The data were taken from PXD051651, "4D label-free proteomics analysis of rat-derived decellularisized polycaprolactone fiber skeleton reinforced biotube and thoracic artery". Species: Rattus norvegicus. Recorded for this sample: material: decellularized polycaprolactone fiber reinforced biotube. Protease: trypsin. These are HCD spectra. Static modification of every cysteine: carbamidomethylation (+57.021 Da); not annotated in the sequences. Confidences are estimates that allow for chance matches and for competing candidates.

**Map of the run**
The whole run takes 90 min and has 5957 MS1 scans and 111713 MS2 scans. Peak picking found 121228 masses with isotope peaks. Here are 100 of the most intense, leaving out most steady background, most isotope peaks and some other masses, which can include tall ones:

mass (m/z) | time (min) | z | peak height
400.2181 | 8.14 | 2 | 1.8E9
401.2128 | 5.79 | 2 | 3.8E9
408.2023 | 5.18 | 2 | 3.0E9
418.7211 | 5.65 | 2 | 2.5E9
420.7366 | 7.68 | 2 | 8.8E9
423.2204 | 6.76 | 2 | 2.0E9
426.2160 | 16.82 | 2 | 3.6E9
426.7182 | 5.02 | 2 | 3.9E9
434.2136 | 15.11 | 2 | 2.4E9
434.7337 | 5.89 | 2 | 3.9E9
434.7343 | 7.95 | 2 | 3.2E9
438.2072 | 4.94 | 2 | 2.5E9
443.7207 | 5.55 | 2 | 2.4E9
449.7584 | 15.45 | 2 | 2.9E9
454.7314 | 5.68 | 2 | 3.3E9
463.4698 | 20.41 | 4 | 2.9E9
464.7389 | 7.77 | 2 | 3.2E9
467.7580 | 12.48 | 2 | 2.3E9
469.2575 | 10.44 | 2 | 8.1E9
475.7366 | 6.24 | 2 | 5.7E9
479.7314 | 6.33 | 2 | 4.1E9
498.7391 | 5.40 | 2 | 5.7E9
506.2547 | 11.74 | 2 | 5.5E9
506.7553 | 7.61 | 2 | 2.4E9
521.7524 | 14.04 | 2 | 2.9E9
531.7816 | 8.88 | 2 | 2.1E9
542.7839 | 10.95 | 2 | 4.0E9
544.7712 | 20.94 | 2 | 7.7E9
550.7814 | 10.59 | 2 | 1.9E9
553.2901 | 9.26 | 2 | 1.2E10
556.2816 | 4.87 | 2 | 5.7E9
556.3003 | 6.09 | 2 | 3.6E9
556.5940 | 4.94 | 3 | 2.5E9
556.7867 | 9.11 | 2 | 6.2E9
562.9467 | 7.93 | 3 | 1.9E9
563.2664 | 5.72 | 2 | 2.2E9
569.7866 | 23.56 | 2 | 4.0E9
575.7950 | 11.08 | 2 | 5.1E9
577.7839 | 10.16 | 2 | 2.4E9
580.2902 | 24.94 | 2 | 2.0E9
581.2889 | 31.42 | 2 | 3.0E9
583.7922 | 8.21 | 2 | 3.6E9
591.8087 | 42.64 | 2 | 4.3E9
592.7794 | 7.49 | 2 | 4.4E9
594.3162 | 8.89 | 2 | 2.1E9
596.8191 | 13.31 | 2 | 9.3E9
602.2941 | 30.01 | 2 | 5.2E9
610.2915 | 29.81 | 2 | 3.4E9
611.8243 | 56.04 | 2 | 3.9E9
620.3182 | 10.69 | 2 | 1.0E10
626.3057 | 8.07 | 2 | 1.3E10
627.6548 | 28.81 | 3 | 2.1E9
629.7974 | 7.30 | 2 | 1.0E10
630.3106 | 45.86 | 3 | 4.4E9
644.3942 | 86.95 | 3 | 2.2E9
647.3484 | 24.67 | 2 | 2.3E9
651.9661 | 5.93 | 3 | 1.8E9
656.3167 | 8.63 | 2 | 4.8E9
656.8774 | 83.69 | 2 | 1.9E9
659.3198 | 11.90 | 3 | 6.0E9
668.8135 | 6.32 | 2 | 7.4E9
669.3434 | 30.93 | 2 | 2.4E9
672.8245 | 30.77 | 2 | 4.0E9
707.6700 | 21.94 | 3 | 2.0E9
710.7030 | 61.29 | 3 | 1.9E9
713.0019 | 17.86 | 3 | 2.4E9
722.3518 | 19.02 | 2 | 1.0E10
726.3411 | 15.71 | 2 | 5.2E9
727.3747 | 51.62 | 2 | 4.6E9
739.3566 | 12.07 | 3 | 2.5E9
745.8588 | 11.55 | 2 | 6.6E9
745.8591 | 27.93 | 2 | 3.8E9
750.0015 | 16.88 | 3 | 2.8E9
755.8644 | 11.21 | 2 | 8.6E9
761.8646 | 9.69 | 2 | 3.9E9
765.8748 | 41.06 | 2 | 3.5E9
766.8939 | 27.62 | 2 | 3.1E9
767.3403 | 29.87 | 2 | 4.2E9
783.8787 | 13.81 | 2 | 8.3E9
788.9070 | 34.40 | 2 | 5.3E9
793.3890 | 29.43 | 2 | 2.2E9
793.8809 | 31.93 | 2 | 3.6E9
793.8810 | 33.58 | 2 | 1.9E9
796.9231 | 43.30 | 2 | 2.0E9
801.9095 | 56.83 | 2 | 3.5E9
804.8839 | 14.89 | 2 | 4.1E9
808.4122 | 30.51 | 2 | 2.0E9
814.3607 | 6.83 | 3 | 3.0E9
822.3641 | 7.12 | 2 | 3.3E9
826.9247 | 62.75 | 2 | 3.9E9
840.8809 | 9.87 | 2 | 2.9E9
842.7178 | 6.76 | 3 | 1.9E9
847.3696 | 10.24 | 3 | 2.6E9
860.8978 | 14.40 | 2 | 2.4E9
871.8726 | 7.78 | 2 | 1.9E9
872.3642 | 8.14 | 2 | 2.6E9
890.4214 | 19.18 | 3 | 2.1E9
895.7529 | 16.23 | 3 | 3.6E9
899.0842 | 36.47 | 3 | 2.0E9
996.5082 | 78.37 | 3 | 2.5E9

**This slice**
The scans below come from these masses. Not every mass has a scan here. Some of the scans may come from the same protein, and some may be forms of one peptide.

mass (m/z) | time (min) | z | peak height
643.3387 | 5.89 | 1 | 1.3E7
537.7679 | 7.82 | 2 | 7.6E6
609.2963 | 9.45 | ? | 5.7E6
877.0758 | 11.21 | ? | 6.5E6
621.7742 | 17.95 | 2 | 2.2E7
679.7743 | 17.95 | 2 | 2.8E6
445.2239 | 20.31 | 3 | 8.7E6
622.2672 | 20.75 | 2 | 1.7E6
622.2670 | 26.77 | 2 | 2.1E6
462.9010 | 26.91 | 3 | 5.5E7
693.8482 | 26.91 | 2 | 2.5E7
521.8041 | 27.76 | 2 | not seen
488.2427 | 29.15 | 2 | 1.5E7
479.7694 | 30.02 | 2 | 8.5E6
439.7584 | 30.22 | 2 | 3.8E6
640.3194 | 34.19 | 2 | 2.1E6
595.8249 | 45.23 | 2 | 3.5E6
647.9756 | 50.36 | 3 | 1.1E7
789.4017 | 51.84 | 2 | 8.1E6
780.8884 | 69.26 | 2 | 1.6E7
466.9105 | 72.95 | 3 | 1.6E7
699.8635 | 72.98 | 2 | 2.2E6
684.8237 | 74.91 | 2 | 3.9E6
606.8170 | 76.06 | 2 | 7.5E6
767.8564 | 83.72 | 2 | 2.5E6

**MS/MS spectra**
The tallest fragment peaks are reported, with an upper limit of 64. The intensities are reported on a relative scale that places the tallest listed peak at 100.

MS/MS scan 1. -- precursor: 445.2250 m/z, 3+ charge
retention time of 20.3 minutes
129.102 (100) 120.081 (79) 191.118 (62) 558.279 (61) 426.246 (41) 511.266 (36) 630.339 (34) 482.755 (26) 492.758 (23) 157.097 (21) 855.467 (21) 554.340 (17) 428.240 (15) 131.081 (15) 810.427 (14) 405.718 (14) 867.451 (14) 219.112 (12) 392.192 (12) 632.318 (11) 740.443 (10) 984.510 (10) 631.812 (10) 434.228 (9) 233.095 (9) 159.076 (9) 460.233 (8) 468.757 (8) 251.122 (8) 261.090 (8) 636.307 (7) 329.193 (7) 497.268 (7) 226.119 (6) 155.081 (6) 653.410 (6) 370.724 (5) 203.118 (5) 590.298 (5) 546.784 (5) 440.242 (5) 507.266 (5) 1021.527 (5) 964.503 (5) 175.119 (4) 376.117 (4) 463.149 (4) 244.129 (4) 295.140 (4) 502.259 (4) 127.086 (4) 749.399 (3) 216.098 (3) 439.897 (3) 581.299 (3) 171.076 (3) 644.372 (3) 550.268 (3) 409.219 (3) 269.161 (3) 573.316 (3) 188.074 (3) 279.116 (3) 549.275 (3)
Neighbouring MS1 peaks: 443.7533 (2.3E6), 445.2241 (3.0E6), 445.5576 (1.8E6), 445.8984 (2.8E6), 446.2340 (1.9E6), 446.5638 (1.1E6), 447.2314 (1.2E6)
Best candidate: AFMEDSVKPGPR
P(correct): 0.99
From: Olfactomedin-like protein 1 (Olfml1, Q66H86)
Assigned peaks:
175.12  y1
329.19  y3
426.25  y4
554.34  y5
653.41  y6
740.44  y7
370.72  y7++
855.47  y8
428.24  y8++
984.51  y9
492.76  y9++
558.28  y10++
631.81  y11++
219.11  b2
409.22  y4-NH3
269.16  y5-NH3++
549.28  y10-H2O++
191.12  a2
127.09  int PG-CO
155.08  int PG
233.10  int ME-CO
251.12  int FM-CO
261.09  int ME
279.12  int FM
376.12  int MED
463.15  int MEDS
120.08  F immonium
632.32  y11++ isotope

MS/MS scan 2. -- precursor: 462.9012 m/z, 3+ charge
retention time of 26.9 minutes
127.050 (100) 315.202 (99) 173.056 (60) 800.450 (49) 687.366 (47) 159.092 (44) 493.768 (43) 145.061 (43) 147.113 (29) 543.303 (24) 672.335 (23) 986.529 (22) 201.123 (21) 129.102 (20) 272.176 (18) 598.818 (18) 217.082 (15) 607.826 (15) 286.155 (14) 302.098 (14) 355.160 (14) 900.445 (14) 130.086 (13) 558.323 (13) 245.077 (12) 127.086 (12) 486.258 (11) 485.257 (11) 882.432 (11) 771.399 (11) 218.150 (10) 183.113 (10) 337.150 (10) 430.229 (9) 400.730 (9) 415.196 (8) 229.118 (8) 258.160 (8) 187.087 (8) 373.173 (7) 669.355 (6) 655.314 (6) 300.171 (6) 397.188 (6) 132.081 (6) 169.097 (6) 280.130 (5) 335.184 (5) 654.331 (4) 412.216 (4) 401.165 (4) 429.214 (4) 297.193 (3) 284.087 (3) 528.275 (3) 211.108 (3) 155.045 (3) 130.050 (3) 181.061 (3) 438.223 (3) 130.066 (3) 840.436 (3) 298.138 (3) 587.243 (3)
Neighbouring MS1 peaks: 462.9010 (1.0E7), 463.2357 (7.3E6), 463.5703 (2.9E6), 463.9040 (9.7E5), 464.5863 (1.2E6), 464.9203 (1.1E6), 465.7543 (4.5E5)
Best candidate: GDEVWIEKDPAK
P(correct): 0.99
From: Complement C1q subcomponent subunit A (C1qa, P31720)
Assigned peaks:
147.11  y1
218.15  y2
315.20  y3
430.23  y4
558.32  y5
687.37  y6
800.45  y7
400.73  y7++
986.53  y8
493.77  y8++
543.30  y9++
607.83  y10++
173.06  b2
302.10  b3
401.17  b4
587.24  b5
129.10  y1-H2O
130.09  y1-NH3
201.12  y2-NH3
297.19  y3-H2O
412.22  y4-H2O
669.36  y6-H2O
335.18  y6-H2O++
485.26  y8-NH3++
598.82  y10-H2O++
155.05  b2-H2O
284.09  b3-H2O
145.06  a2
373.17  a4
169.10  int PA
211.11  int EV-H2O
217.08  int DE-CO
229.12  int EV
245.08  int DE
258.16  int VW-CO
272.18  int WI-CO
286.16  int VW
300.17  int WI
397.19  int EVW-H2O
415.20  int EVW
429.21  int WIE
486.26  int IEKD
159.09  W immonium

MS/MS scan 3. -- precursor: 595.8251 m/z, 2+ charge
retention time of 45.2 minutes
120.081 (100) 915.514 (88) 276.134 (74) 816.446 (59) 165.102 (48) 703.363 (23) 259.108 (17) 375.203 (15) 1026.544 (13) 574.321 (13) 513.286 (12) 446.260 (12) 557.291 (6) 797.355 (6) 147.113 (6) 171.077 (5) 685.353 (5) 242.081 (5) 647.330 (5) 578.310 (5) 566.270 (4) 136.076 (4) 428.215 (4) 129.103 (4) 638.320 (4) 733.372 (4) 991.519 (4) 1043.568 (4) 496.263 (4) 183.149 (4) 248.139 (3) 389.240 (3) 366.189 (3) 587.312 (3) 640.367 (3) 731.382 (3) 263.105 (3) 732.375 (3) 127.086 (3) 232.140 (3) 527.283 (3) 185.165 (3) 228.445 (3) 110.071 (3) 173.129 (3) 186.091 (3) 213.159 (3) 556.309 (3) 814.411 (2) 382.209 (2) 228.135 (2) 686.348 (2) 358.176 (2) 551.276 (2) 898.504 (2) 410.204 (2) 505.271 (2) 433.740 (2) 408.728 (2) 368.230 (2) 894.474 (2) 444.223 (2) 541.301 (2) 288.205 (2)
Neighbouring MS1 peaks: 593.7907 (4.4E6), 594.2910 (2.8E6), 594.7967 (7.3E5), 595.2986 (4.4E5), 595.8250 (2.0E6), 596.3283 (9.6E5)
Best candidate: FQVLEQGLEK
P(correct): 0.99
From: Olfactomedin-like protein 1 (Olfml1, Q66H86)
Assigned peaks:
147.11  y1
389.24  y3
446.26  y4
574.32  y5
703.36  y6
816.45  y7
408.73  y7++
915.51  y8
1043.57  y9
276.13  b2
375.20  b3
129.10  y1-H2O
556.31  y5-H2O
557.29  y5-NH3
685.35  y6-H2O
513.29  y9-H2O++
259.11  b2-NH3
358.18  b3-NH3
248.14  a2
587.31  prec-NH3++
185.17  int VL-CO
213.16  int VL
228.14  int QV
428.22  int LEQG
120.08  F immonium

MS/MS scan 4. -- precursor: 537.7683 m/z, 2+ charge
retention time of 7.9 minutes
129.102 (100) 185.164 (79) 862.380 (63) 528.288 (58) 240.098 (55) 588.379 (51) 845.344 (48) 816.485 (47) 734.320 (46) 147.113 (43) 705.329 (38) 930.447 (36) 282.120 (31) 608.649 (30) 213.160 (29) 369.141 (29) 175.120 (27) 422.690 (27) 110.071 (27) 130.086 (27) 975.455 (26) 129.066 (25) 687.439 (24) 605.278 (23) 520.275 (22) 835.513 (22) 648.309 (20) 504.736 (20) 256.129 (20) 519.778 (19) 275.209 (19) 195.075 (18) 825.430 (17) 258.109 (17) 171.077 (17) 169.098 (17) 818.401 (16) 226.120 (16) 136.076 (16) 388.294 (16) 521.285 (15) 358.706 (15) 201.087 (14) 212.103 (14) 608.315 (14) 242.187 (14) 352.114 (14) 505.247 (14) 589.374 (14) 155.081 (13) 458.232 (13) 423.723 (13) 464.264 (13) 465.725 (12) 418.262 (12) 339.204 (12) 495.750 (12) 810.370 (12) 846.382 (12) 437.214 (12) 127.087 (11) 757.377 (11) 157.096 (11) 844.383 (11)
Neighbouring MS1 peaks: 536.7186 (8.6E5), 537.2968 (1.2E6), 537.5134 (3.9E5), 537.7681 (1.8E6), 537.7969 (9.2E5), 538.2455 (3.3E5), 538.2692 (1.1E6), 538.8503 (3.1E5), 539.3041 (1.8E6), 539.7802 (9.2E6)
Best candidate: VLQEAEEEK
P(correct): 0.99
From: Olfactomedin-like protein 1 (Olfml1, Q66H86)
Assigned peaks:
147.11  y1
605.28  y5
734.32  y6
862.38  y7
975.46  y8
213.16  b2
129.10  y1-H2O
130.09  y1-NH3
422.69  y7-H2O++
185.16  a2

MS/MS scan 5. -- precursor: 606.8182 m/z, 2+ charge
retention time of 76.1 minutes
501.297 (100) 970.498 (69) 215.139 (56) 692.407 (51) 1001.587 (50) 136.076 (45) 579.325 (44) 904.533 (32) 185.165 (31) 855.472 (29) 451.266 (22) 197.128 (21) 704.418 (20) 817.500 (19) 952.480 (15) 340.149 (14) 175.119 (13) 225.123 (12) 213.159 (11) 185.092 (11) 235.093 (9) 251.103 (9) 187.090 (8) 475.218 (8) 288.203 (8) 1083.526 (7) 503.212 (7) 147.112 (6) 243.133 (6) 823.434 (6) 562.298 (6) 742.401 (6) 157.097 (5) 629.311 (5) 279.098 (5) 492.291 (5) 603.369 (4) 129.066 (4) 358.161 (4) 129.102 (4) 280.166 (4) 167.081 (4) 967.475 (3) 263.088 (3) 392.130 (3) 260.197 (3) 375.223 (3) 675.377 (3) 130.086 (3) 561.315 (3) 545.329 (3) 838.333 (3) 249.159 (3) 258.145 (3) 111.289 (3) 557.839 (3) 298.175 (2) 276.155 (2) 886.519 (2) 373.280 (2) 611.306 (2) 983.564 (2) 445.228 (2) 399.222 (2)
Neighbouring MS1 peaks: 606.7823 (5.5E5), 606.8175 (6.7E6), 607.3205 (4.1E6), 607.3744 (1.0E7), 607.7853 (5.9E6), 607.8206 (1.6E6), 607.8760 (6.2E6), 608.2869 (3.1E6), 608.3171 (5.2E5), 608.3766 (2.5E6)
Best candidate: EIDYLQYLR
P(correct): 0.99
From: Olfactomedin-like protein 1 (Olfml1, Q66H86)
Assigned peaks:
175.12  y1
288.20  y2
451.27  y3
579.33  y4
692.41  y5
855.47  y6
970.50  y7
243.13  b2
358.16  b3
561.32  y4-H2O
562.30  y4-NH3
675.38  y5-NH3
952.48  y7-H2O
225.12  b2-H2O
340.15  b3-H2O
503.21  b4-H2O
215.14  a2
251.10  int DY-CO
279.10  int DY
136.08  Y immonium
Likely interfering peptide: MMEMFGLVEK (2+, m/z 607.78): y1 147.11, b2 263.09, y2 276.16, y3 375.22, b3 392.13, y5 545.33, y7 823.43, y9 1083.53

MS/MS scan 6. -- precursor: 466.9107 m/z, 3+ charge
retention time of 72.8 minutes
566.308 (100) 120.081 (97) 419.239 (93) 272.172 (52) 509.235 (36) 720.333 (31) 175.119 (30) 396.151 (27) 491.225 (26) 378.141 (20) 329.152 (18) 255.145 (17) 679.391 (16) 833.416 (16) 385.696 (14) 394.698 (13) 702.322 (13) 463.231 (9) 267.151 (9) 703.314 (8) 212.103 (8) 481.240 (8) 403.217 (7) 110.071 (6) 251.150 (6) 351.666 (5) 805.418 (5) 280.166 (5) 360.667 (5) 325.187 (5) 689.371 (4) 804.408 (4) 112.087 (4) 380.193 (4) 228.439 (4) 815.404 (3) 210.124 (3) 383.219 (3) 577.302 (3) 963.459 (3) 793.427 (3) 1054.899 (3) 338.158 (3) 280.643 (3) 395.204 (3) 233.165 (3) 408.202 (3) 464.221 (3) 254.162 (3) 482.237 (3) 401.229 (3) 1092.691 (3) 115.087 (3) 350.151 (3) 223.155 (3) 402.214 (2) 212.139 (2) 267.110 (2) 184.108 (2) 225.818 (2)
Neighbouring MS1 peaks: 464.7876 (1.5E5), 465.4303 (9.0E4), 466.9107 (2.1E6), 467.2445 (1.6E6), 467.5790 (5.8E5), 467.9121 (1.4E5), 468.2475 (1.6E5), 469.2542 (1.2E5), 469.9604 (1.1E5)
Best candidate: EEHLPNLFFPR
P(correct): 0.99
From: Olfactomedin-like protein 1 (Olfml1, Q66H86)
Assigned peaks:
175.12  y1
272.17  y2
419.24  y3
210.12  y3++
566.31  y4
679.39  y5
396.15  b3
509.24  b4
720.33  b6
360.67  b6++
833.42  b7
254.16  y2-H2O
255.15  y2-NH3
401.23  y3-H2O
402.21  y3-NH3
378.14  b3-H2O
491.23  b4-H2O
702.32  b6-H2O
351.67  b6-H2O++
815.40  b7-H2O
408.20  b7-H2O++
963.46  b8-NH3
481.24  a4
805.42  a7
184.11  int PN-CO
212.10  int PN
223.16  int HL-CO
251.15  int HL
267.11  int EH
325.19  int LPN
380.19  int EHL
110.07  H immonium
112.09  R-NH3 immonium
120.08  F immonium

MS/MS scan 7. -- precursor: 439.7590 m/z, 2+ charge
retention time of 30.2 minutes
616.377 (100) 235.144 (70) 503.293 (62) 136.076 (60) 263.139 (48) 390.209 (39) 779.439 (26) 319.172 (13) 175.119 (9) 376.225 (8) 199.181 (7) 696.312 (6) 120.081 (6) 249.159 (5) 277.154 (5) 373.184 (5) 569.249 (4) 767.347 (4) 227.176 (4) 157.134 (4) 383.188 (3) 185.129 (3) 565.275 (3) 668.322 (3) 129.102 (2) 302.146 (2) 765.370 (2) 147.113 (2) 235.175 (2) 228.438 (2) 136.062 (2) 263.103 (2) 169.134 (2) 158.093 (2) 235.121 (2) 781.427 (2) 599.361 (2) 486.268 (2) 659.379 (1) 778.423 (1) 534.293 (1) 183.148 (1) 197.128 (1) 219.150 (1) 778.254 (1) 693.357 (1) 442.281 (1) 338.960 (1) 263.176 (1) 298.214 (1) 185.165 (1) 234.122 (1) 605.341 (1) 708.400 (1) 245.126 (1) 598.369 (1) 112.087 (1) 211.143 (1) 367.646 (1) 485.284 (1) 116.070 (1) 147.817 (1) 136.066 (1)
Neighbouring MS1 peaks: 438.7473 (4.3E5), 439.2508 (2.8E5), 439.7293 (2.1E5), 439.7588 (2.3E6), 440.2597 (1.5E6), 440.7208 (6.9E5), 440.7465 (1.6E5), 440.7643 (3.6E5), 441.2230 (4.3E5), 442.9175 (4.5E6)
Best candidate: VYLLAGSR
P(correct): 0.99
From: Olfactomedin-like protein 1 (Olfml1, Q66H86)
Assigned peaks:
175.12  y1
319.17  y3
390.21  y4
503.29  y5
616.38  y6
779.44  y7
263.14  b2
376.23  b3
158.09  y1-NH3
302.15  y3-NH3
373.18  y4-NH3
485.28  y5-H2O
486.27  y5-NH3
598.37  y6-H2O
245.13  b2-H2O
235.14  a2
157.13  int LA-CO
185.13  int LA
199.18  int LL-CO
227.18  int LL
249.16  int YL-CO
277.15  int YL
298.21  int LLA
112.09  R-NH3 immonium
136.08  Y immonium

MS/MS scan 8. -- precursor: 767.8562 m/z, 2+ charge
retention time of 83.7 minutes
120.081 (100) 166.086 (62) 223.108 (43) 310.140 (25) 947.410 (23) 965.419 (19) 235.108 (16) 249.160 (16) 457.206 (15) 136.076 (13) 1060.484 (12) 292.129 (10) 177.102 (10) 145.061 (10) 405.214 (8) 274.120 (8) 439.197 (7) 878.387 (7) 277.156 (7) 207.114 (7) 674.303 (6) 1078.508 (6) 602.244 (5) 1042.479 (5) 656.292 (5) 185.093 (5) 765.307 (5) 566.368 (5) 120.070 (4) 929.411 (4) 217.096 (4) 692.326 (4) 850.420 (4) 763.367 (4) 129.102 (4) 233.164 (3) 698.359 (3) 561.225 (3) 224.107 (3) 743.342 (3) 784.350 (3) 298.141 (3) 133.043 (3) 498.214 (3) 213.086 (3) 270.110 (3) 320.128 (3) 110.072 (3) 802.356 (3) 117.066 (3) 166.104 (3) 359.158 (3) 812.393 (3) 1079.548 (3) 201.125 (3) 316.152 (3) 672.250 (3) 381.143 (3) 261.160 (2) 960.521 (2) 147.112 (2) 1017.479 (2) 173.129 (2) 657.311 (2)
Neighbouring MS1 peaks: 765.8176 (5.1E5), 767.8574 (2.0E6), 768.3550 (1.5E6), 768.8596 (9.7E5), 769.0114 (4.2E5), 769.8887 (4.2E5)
Best candidate: IYQGTEADSIFSGF
P(correct): 0.99
From: Complement C1q subcomponent subunit A (C1qa, P31720)
Assigned peaks:
166.09  y1
223.11  y2
310.14  y3
457.21  y4
277.16  b2
405.21  b3
692.33  b6
763.37  b7
878.39  b8
965.42  b9
1078.51  b10
292.13  y3-H2O
439.20  y4-H2O
674.30  b6-H2O
947.41  b9-H2O
1060.48  b10-H2O
249.16  a2
117.07  int SG-CO
145.06  int SG
173.13  int SI-CO
201.13  int SI
207.11  int FS-CO
217.10  int FS-H2O
233.16  int IF-CO
235.11  int FS
261.16  int IF
298.14  int DSI-H2O
316.15  int DSI
359.16  int GTEA
120.08  F immonium
136.08  Y immonium

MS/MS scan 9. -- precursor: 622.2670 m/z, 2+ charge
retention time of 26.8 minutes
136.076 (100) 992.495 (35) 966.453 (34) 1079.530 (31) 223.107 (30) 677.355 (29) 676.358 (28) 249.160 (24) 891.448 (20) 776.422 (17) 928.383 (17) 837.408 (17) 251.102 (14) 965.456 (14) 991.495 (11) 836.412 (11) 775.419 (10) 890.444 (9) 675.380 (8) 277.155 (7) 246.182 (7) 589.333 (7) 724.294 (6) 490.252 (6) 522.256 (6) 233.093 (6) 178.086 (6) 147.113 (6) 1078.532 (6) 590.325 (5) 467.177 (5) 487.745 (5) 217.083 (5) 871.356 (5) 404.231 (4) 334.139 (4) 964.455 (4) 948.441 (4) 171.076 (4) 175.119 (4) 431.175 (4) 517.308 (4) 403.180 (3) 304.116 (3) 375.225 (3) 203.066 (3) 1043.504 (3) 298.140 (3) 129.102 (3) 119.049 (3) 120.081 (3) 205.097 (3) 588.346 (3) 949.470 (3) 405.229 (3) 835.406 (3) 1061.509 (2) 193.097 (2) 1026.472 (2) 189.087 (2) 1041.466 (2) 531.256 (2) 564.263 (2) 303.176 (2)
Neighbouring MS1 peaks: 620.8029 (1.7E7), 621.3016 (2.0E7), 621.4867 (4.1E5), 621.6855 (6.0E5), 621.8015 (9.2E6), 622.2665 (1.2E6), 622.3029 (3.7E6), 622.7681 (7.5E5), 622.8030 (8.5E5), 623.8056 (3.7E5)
Best candidate: N(+0.98)SLGFCDTNSK
P(correct): 0.90
From: Complement C1q subcomponent subunit A (C1qa, P31720)
Assigned peaks:
147.11  y1
564.26  y5
724.29  y6
871.36  y7
928.38  y8
1041.47  y9
203.07  b2
129.10  y1-H2O
298.14  b3-H2O
120.08  F immonium

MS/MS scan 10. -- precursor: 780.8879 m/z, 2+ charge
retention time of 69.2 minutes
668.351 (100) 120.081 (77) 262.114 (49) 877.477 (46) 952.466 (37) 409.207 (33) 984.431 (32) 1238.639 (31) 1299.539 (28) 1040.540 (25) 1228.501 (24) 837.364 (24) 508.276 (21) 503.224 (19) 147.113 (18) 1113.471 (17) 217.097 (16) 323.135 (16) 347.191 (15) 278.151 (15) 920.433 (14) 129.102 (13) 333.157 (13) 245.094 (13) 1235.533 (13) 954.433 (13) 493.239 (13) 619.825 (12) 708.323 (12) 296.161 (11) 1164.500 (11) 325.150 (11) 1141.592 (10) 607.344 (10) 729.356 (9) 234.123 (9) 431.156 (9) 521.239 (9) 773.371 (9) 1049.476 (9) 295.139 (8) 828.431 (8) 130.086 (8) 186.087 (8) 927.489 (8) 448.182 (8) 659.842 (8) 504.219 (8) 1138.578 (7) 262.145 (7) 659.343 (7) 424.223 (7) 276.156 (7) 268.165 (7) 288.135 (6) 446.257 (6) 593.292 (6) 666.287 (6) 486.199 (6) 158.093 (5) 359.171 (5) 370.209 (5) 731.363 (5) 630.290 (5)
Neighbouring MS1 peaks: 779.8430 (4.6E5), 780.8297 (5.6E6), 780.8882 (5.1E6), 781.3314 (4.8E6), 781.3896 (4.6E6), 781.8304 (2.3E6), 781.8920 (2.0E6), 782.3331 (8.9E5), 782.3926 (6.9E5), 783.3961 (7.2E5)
Best candidate: (-17.03)-QNPPTYGNVVVFDK
P(correct): 0.99
From: Complement C1q subcomponent subunit A (C1qa, P31720)
Assigned peaks:
147.11  y1
409.21  y3
508.28  y4
607.34  y5
877.48  y8
1040.54  y9
1141.59  y10
1238.64  y11
619.83  y11++
668.35  y12++
323.14  b3
521.24  b5
954.43  b9
129.10  y1-H2O
130.09  y1-NH3
659.34  y12-H2O++
659.84  y12-NH3++
503.22  b5-H2O
666.29  b6-H2O
295.14  a3
493.24  a5
278.15  int PPT-H2O
296.16  int PPT
370.21  int GNVV
630.29  int PPTYGN
120.08  F immonium
Likely interfering peptide: FNADEFEDM(+15.99)VAEK (2+, m/z 780.83): y2 276.16, b3 333.16, y3 347.19, y4 446.26, b4 448.18, y5 593.29, y6 708.32, y7 837.36, y8 984.43, y9 1113.47, y10 1228.50, y11 1299.54

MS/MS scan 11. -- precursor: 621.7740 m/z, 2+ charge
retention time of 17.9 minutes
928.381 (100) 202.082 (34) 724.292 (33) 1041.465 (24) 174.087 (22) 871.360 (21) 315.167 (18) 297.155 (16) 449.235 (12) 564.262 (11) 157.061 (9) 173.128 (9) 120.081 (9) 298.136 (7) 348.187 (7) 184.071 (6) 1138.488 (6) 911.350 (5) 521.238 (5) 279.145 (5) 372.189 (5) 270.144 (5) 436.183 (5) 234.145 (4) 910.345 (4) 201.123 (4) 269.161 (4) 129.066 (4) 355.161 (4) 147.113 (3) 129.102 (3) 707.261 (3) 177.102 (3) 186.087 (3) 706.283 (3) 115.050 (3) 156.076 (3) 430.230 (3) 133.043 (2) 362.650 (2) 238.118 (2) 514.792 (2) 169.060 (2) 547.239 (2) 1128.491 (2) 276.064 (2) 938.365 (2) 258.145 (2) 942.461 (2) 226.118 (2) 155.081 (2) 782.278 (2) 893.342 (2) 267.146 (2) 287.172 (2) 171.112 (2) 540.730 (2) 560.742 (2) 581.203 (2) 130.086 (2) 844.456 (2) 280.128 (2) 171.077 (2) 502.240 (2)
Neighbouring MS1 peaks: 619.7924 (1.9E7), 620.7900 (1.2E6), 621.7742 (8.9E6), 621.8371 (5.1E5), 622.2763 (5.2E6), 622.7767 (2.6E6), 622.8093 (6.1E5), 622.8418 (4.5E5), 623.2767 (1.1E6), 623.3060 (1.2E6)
Relative to scan 9, the neutral mass is about 0.99 Da lighter. The peaks in common include scan 9's y1, y5, y6, y7, y8 and y9. Moved by the same mass: that scan's b2 to 202.08.
Best candidate: NSLGFCDTNSK
P(correct): 0.99
From: Complement C1q subcomponent subunit A (C1qa, P31720)
Assigned peaks:
147.11  y1
234.15  y2
348.19  y3
449.24  y4
564.26  y5
724.29  y6
362.65  y6++
871.36  y7
436.18  y7++
928.38  y8
1041.47  y9
521.24  y9++
1128.49  y10
202.08  b2
315.17  b3
372.19  b4
129.10  y1-H2O
130.09  y1-NH3
547.24  y5-NH3
706.28  y6-H2O
707.26  y6-NH3
911.35  y8-NH3
184.07  b2-H2O
297.16  b3-H2O
298.14  b3-NH3
355.16  b4-NH3
174.09  a2
287.17  a3
171.11  int LG
173.13  int SL-CO
201.12  int SL
258.15  int SLG
276.06  int CD
120.08  F immonium
133.04  C(cam) immonium

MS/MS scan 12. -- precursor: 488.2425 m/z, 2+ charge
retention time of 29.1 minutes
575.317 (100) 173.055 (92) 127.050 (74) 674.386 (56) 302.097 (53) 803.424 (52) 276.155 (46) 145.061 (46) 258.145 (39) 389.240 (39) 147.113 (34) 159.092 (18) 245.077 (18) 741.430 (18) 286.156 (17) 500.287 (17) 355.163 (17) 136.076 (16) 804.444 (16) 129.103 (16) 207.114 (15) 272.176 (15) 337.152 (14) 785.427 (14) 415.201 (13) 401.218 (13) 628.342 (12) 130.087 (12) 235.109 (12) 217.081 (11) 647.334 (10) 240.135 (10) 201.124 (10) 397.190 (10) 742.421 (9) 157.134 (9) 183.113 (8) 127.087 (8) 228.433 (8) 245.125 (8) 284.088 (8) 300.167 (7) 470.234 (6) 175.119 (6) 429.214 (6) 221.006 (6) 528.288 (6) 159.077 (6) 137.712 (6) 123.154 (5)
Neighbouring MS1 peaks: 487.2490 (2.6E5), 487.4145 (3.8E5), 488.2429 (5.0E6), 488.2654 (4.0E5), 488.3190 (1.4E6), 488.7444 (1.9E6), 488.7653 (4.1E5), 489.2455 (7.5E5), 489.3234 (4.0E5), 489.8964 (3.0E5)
Compared with scan 2, this peptide measures about 411.21 Da lighter. Recurring here: scan 2's b2, b3 and y1. Moved by the same mass: that scan's y6 to 276.16 (y2 here), y7 to 389.24 (y3 here), y8 to 575.32 (y4 here).
Best candidate: GDEVWIEK
P(correct): 0.99
From: Complement C1q subcomponent subunit A (C1qa, P31720)
Assigned peaks:
147.11  y1
276.16  y2
389.24  y3
575.32  y4
674.39  y5
803.42  y6
173.06  b2
302.10  b3
129.10  y1-H2O
130.09  y1-NH3
258.15  y2-H2O
284.09  b3-H2O
145.06  a2
217.08  int DE-CO
245.08  int DE
286.16  int VW
429.21  int WIE
159.09  W immonium

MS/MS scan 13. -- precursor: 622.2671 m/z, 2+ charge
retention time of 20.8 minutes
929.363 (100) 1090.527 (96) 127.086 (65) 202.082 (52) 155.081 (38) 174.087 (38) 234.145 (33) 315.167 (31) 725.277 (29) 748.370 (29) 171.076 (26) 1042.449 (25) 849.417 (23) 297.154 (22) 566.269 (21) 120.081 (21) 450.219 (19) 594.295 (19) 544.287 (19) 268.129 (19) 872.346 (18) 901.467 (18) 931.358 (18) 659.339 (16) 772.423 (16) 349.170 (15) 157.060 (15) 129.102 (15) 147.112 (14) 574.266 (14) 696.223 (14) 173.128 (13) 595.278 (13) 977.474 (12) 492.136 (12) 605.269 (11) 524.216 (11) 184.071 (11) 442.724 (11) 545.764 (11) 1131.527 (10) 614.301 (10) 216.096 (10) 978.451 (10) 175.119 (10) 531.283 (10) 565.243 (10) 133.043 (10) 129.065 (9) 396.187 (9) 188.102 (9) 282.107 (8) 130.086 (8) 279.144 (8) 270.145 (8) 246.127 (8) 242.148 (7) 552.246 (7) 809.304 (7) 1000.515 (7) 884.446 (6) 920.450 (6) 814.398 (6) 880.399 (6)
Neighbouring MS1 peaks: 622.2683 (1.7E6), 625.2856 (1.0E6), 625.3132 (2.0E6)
Against scan 11, this peptide measures about 0.99 Da heavier. The peaks in common include that scan's b2, b3, y1 and y2. Shifted by that mass: that scan's y3 to 349.17, y4 to 450.22, y5 to 565.24, y6 to 725.28, y7 to 872.35.
Best candidate: NSLGFCDTN(+0.98)SK
P(correct): 0.99
From: Complement C1q subcomponent subunit A (C1qa, P31720)
Assigned peaks:
147.11  y1
234.15  y2
349.17  y3
450.22  y4
565.24  y5
725.28  y6
872.35  y7
929.36  y8
1042.45  y9
202.08  b2
315.17  b3
129.10  y1-H2O
130.09  y1-NH3
184.07  b2-H2O
297.15  b3-H2O
174.09  a2
492.14  int CDTN(+0.98)
120.08  F immonium
133.04  C(cam) immonium

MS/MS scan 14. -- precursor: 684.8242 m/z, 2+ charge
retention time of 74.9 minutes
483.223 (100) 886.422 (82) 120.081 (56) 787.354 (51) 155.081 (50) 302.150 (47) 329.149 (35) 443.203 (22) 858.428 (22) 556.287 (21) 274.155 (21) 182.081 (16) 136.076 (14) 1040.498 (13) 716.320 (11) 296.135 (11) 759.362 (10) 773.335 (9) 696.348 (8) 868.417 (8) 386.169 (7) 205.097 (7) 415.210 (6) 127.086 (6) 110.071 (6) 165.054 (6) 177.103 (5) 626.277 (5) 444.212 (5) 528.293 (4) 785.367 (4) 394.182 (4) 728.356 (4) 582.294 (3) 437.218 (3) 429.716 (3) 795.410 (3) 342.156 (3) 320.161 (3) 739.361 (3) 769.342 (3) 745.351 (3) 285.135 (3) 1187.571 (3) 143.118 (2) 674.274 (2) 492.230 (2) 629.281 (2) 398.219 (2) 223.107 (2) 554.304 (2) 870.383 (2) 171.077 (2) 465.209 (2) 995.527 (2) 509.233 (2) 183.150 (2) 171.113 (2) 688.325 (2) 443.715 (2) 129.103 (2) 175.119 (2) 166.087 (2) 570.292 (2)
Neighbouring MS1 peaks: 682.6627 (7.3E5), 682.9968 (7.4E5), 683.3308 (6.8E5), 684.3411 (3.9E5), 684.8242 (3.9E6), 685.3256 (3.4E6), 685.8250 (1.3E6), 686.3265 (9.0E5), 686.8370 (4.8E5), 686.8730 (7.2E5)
Best candidate: TGHFICAVPGFY
P(correct): 0.99
From: Complement C1q subcomponent subunit A (C1qa, P31720)
Assigned peaks:
182.08  y1
329.15  y2
386.17  y3
483.22  y4
582.29  y5
296.14  b3
443.20  b4
556.29  b5
716.32  b6
787.35  b7
394.18  b7++
886.42  b8
443.72  b8++
1040.50  b10
1187.57  b11
769.34  b7-H2O
868.42  b8-H2O
415.21  a4
528.29  a5
688.33  a6
759.36  a7
858.43  a8
127.09  int PG-CO
143.12  int AV-CO
155.08  int PG
171.11  int AV
177.10  int GF-CO
205.10  int GF
285.14  int HF
302.15  int PGF
342.16  int GHF
398.22  int HFI
492.23  int FICA
110.07  H immonium
120.08  F immonium
136.08  Y immonium

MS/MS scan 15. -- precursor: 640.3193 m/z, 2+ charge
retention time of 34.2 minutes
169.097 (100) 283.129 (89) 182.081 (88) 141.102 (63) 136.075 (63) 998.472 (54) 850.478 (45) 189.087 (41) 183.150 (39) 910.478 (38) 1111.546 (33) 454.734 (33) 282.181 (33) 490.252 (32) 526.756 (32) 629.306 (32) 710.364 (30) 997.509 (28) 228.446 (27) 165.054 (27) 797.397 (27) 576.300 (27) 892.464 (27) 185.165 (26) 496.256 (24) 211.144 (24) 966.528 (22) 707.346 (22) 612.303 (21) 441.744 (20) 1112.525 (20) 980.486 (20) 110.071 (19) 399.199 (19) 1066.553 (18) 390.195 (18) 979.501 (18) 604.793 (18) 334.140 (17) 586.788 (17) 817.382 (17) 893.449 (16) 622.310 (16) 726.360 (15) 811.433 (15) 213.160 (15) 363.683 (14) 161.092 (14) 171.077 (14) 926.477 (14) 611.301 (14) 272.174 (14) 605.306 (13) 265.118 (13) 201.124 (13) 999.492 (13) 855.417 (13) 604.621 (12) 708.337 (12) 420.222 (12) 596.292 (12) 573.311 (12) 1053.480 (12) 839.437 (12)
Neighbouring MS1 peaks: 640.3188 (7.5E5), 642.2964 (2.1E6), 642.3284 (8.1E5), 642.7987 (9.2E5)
Best candidate: APIYQHSLSTY
P(correct): 0.99
From: Olfactomedin-like protein 1 (Olfml1, Q66H86)
Assigned peaks:
182.08  y1
283.13  y2
707.35  y6
998.47  y8
1111.55  y9
604.79  y10++
169.10  b2
282.18  b3
573.31  b5
710.36  b6
797.40  b7
399.20  b7++
910.48  b8
997.51  b9
265.12  y2-H2O
817.38  y7-H2O
596.29  y10-NH3++
390.20  b7-H2O++
892.46  b8-H2O
893.45  b8-NH3
979.50  b9-H2O
980.49  b9-NH3
490.25  b9-H2O++
141.10  a2
161.09  int ST-CO
171.08  int ST-H2O
183.15  int PI-CO
189.09  int ST
201.12  int SL
211.14  int PI
726.36  int PIYQHS
110.07  H immonium
136.08  Y immonium

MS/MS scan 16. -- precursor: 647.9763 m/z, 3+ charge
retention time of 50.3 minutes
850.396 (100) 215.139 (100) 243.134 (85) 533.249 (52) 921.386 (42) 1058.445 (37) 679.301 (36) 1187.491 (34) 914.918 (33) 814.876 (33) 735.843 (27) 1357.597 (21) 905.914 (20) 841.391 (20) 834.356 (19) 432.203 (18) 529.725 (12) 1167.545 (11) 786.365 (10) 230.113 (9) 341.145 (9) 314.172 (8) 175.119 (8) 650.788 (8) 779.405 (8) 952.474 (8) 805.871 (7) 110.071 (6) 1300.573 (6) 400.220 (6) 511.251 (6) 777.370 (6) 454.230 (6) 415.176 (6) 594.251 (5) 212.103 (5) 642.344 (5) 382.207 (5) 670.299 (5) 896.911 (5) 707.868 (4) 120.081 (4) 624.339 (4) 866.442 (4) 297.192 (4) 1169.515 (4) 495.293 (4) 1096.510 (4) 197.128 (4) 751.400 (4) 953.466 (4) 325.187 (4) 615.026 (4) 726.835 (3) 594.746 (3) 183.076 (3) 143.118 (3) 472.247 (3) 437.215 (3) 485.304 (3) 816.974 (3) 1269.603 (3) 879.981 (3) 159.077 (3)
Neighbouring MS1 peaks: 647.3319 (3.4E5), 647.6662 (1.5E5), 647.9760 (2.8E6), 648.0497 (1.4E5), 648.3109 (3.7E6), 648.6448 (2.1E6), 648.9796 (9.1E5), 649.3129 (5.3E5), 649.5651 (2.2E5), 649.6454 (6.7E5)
Best candidate: IEAGTLGIEHSWDTPCR
P(correct): 0.99
From: Olfactomedin-like protein 1 (Olfml1, Q66H86)
Assigned peaks:
175.12  y1
432.20  y3
533.25  y4
834.36  y6
921.39  y7
1058.45  y8
529.73  y8++
1187.49  y9
594.25  y9++
1300.57  y10
650.79  y10++
1357.60  y11
679.30  y11++
735.84  y12++
786.37  y13++
814.88  y14++
850.40  y15++
914.92  y16++
243.13  b2
314.17  b3
642.34  b7
415.18  y3-NH3
670.30  y11-H2O++
726.84  y12-H2O++
777.37  y13-H2O++
805.87  y14-H2O++
841.39  y15-H2O++
905.91  y16-H2O++
454.23  b5-H2O
624.34  b7-H2O
215.14  a2
159.08  int GT
212.10  int AGT-H2O
230.11  int AGT
437.22  int GIEH
110.07  H immonium

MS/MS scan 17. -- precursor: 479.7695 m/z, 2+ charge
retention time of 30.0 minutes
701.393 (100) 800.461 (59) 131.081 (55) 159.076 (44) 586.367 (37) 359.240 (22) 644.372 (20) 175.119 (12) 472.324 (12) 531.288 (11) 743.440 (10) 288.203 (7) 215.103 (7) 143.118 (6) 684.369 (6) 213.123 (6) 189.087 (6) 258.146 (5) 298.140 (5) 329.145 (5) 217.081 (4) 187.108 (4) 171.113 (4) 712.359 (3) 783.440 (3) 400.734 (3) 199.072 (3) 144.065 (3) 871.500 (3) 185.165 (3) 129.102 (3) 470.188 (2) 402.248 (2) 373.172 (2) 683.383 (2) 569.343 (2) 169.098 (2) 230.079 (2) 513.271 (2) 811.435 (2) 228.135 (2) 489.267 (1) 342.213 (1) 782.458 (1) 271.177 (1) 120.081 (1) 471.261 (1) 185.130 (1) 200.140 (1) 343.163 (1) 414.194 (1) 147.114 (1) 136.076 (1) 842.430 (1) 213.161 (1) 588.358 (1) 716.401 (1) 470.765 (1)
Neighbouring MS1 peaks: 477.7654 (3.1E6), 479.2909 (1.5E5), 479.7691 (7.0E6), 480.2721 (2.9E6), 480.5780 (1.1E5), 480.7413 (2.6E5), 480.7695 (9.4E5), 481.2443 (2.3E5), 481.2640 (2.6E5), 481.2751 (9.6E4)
Best candidate: SAVDNLALR
P(correct): 0.99
From: Olfactomedin-like protein 1 (Olfml1, Q66H86)
Assigned peaks:
175.12  y1
288.20  y2
359.24  y3
472.32  y4
586.37  y5
701.39  y6
800.46  y7
400.73  y7++
871.50  y8
159.08  b2
258.15  b3
373.17  b4
271.18  y2-NH3
342.21  y3-NH3
569.34  y5-NH3
683.38  y6-H2O
684.37  y6-NH3
782.46  y7-H2O
783.44  y7-NH3
470.19  b5-NH3
131.08  a2
470.77  prec-H2O++
143.12  int AV-CO
171.11  int AV
185.13  int LA
187.11  int VD-CO
200.14  int NL-CO
215.10  int VD
228.14  int NL
230.08  int DN
329.15  int VDN
343.16  int DNL

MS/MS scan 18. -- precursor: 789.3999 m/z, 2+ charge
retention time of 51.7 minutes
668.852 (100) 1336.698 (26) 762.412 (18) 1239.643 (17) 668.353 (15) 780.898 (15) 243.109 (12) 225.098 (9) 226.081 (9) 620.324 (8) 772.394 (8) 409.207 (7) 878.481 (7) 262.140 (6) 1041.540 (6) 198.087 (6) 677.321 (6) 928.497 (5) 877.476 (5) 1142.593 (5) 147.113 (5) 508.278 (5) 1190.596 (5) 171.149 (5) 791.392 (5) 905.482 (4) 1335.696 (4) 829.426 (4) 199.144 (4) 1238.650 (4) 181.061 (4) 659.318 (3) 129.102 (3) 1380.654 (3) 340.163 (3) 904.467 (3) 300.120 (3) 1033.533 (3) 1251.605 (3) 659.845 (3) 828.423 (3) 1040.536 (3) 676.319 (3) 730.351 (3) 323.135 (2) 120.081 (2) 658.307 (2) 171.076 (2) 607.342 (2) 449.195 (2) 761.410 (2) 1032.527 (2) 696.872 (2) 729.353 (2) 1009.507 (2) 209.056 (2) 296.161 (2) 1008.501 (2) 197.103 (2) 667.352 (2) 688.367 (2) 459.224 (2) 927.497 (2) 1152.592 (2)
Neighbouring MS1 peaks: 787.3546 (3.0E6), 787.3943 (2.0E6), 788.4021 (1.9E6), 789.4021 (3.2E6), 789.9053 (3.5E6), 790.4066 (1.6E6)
Compared with scan 10, this peptide measures about 17.02 Da heavier. The peaks in common include scan 10's y1, y3, y4, y5, y8, y9, y11 and y12++. Shifted by that mass: scan 10's b3 to 340.16.
Best candidate: QNPPTYGNVVVFDK
P(correct): 0.99
From: Complement C1q subcomponent subunit A (C1qa, P31720)
Assigned peaks:
147.11  y1
262.14  y2
409.21  y3
508.28  y4
607.34  y5
877.48  y8
1040.54  y9
1238.65  y11
1335.70  y12
668.35  y12++
243.11  b2
340.16  b3
129.10  y1-H2O
659.85  y12-NH3++
225.10  b2-H2O
226.08  b2-NH3
323.14  b3-NH3
780.90  prec-NH3++
296.16  int PPT
459.22  int PPTY
120.08  F immonium

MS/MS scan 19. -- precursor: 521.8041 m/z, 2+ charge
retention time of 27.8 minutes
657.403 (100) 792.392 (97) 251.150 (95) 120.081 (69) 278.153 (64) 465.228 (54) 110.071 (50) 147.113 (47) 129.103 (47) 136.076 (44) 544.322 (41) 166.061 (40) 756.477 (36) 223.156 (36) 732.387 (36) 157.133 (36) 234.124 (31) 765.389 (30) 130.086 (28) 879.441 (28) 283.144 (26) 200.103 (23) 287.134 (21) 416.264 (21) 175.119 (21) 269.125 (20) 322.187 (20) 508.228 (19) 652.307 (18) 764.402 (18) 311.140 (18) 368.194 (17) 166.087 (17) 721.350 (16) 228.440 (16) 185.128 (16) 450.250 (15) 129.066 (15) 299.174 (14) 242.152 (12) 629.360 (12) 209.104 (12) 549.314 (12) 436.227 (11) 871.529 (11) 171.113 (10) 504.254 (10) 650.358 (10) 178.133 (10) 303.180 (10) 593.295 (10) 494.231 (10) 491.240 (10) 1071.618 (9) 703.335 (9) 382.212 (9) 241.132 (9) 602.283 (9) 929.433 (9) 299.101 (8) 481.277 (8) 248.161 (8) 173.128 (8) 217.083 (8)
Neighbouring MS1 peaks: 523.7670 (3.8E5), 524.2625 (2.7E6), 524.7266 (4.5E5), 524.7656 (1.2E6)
Best candidate: AGGTVLQLQR
P(correct): 0.99
From: Complement C1q subcomponent subunit A (C1qa, P31720)
Assigned peaks:
175.12  y1
303.18  y2
416.26  y3
544.32  y4
657.40  y5
756.48  y6
129.07  b2
287.13  b4
269.13  b4-H2O
368.19  b5-H2O
481.28  b6-H2O

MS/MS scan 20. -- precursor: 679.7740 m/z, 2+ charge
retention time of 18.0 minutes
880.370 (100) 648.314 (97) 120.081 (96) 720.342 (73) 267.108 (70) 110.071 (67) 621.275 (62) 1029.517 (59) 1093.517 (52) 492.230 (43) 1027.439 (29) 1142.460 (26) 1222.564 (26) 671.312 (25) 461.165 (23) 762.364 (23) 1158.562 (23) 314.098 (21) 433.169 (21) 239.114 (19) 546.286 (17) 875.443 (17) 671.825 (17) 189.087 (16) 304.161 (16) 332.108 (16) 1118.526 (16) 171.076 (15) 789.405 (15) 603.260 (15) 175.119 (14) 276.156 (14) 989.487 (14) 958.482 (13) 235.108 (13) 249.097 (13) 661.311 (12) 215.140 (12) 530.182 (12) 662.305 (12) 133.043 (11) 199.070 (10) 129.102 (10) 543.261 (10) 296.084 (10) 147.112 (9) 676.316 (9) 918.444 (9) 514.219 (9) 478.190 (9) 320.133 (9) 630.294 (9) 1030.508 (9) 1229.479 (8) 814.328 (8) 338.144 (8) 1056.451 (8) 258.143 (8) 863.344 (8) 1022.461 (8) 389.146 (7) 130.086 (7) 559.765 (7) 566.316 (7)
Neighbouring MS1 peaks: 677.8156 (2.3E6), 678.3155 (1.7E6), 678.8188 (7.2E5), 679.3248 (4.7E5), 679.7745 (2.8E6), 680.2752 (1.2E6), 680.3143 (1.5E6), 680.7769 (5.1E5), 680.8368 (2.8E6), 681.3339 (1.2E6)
Best candidate: ESDFCVESEEK
P(correct): 0.99
From: Olfactomedin-like protein 1 (Olfml1, Q66H86)
Assigned peaks:
147.11  y1
276.16  y2
492.23  y4
621.28  y5
720.34  y6
880.37  y7
1027.44  y8
514.22  y8++
1142.46  y9
1229.48  y10
332.11  b3
129.10  y1-H2O
130.09  y1-NH3
258.14  y2-H2O
603.26  y5-H2O
863.34  y7-NH3
199.07  b2-H2O
314.10  b3-H2O
461.17  b4-H2O
189.09  a2
389.15  int CVE
120.08  F immonium
133.04  C(cam) immonium
Likely interfering peptide: HEAM(+15.99)ITDLEER (2+, m/z 680.31): y1 175.12, b2 267.11, y2 304.16, b3 338.14, y4 546.29, y5 661.31, y6 762.36, y7 875.44, y9 1093.52, y10 1222.56

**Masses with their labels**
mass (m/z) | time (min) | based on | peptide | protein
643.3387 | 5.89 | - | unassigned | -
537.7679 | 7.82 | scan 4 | VLQEAEEEK | Olfml1
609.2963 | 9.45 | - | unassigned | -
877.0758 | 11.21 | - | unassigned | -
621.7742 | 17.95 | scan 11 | NSLGFCDTNSK | C1qa
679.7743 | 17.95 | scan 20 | ESDFCVESEEK | Olfml1
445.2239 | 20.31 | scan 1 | AFMEDSVKPGPR | Olfml1
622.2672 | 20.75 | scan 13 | NSLGFCDTN(+0.98)SK | C1qa
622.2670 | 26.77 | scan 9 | N(+0.98)SLGFCDTNSK | C1qa
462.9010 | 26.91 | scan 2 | GDEVWIEKDPAK | C1qa
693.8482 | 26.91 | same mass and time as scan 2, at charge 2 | GDEVWIEKDPAK | C1qa
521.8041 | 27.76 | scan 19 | AGGTVLQLQR | C1qa
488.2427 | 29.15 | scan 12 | GDEVWIEK | C1qa
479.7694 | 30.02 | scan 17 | SAVDNLALR | Olfml1
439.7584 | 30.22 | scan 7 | VYLLAGSR | Olfml1
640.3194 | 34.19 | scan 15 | APIYQHSLSTY | Olfml1
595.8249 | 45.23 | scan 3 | FQVLEQGLEK | Olfml1
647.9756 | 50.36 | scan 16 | IEAGTLGIEHSWDTPCR | Olfml1
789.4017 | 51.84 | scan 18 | QNPPTYGNVVVFDK | C1qa
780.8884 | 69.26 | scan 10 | (-17.03)-QNPPTYGNVVVFDK | C1qa
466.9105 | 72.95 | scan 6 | EEHLPNLFFPR | Olfml1
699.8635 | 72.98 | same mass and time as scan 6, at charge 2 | EEHLPNLFFPR | Olfml1
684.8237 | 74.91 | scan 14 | TGHFICAVPGFY | C1qa
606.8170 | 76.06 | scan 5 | EIDYLQYLR | Olfml1
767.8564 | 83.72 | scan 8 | IYQGTEADSIFSGF | C1qa

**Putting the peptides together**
- Scans 1, 3, 4, 5, 6, 7, 15, 16, 17 and 20: 10 peptides of Olfactomedin-like protein 1 (Olfml1, Q66H86). These scans cover residues 39-48, 83-91, 98-117, 123-131, 175-182, 194-205, 259-269, 297-313 and 353-363 of its 402 residues.
- Scans 2, 8, 9, 10, 11, 12, 13, 14, 18 and 19: 7 peptides of Complement C1q subcomponent subunit A (C1qa, P31720). These scans cover residues 122-135, 148-159, 185-195, 202-223 and 226-239 of its 245 residues.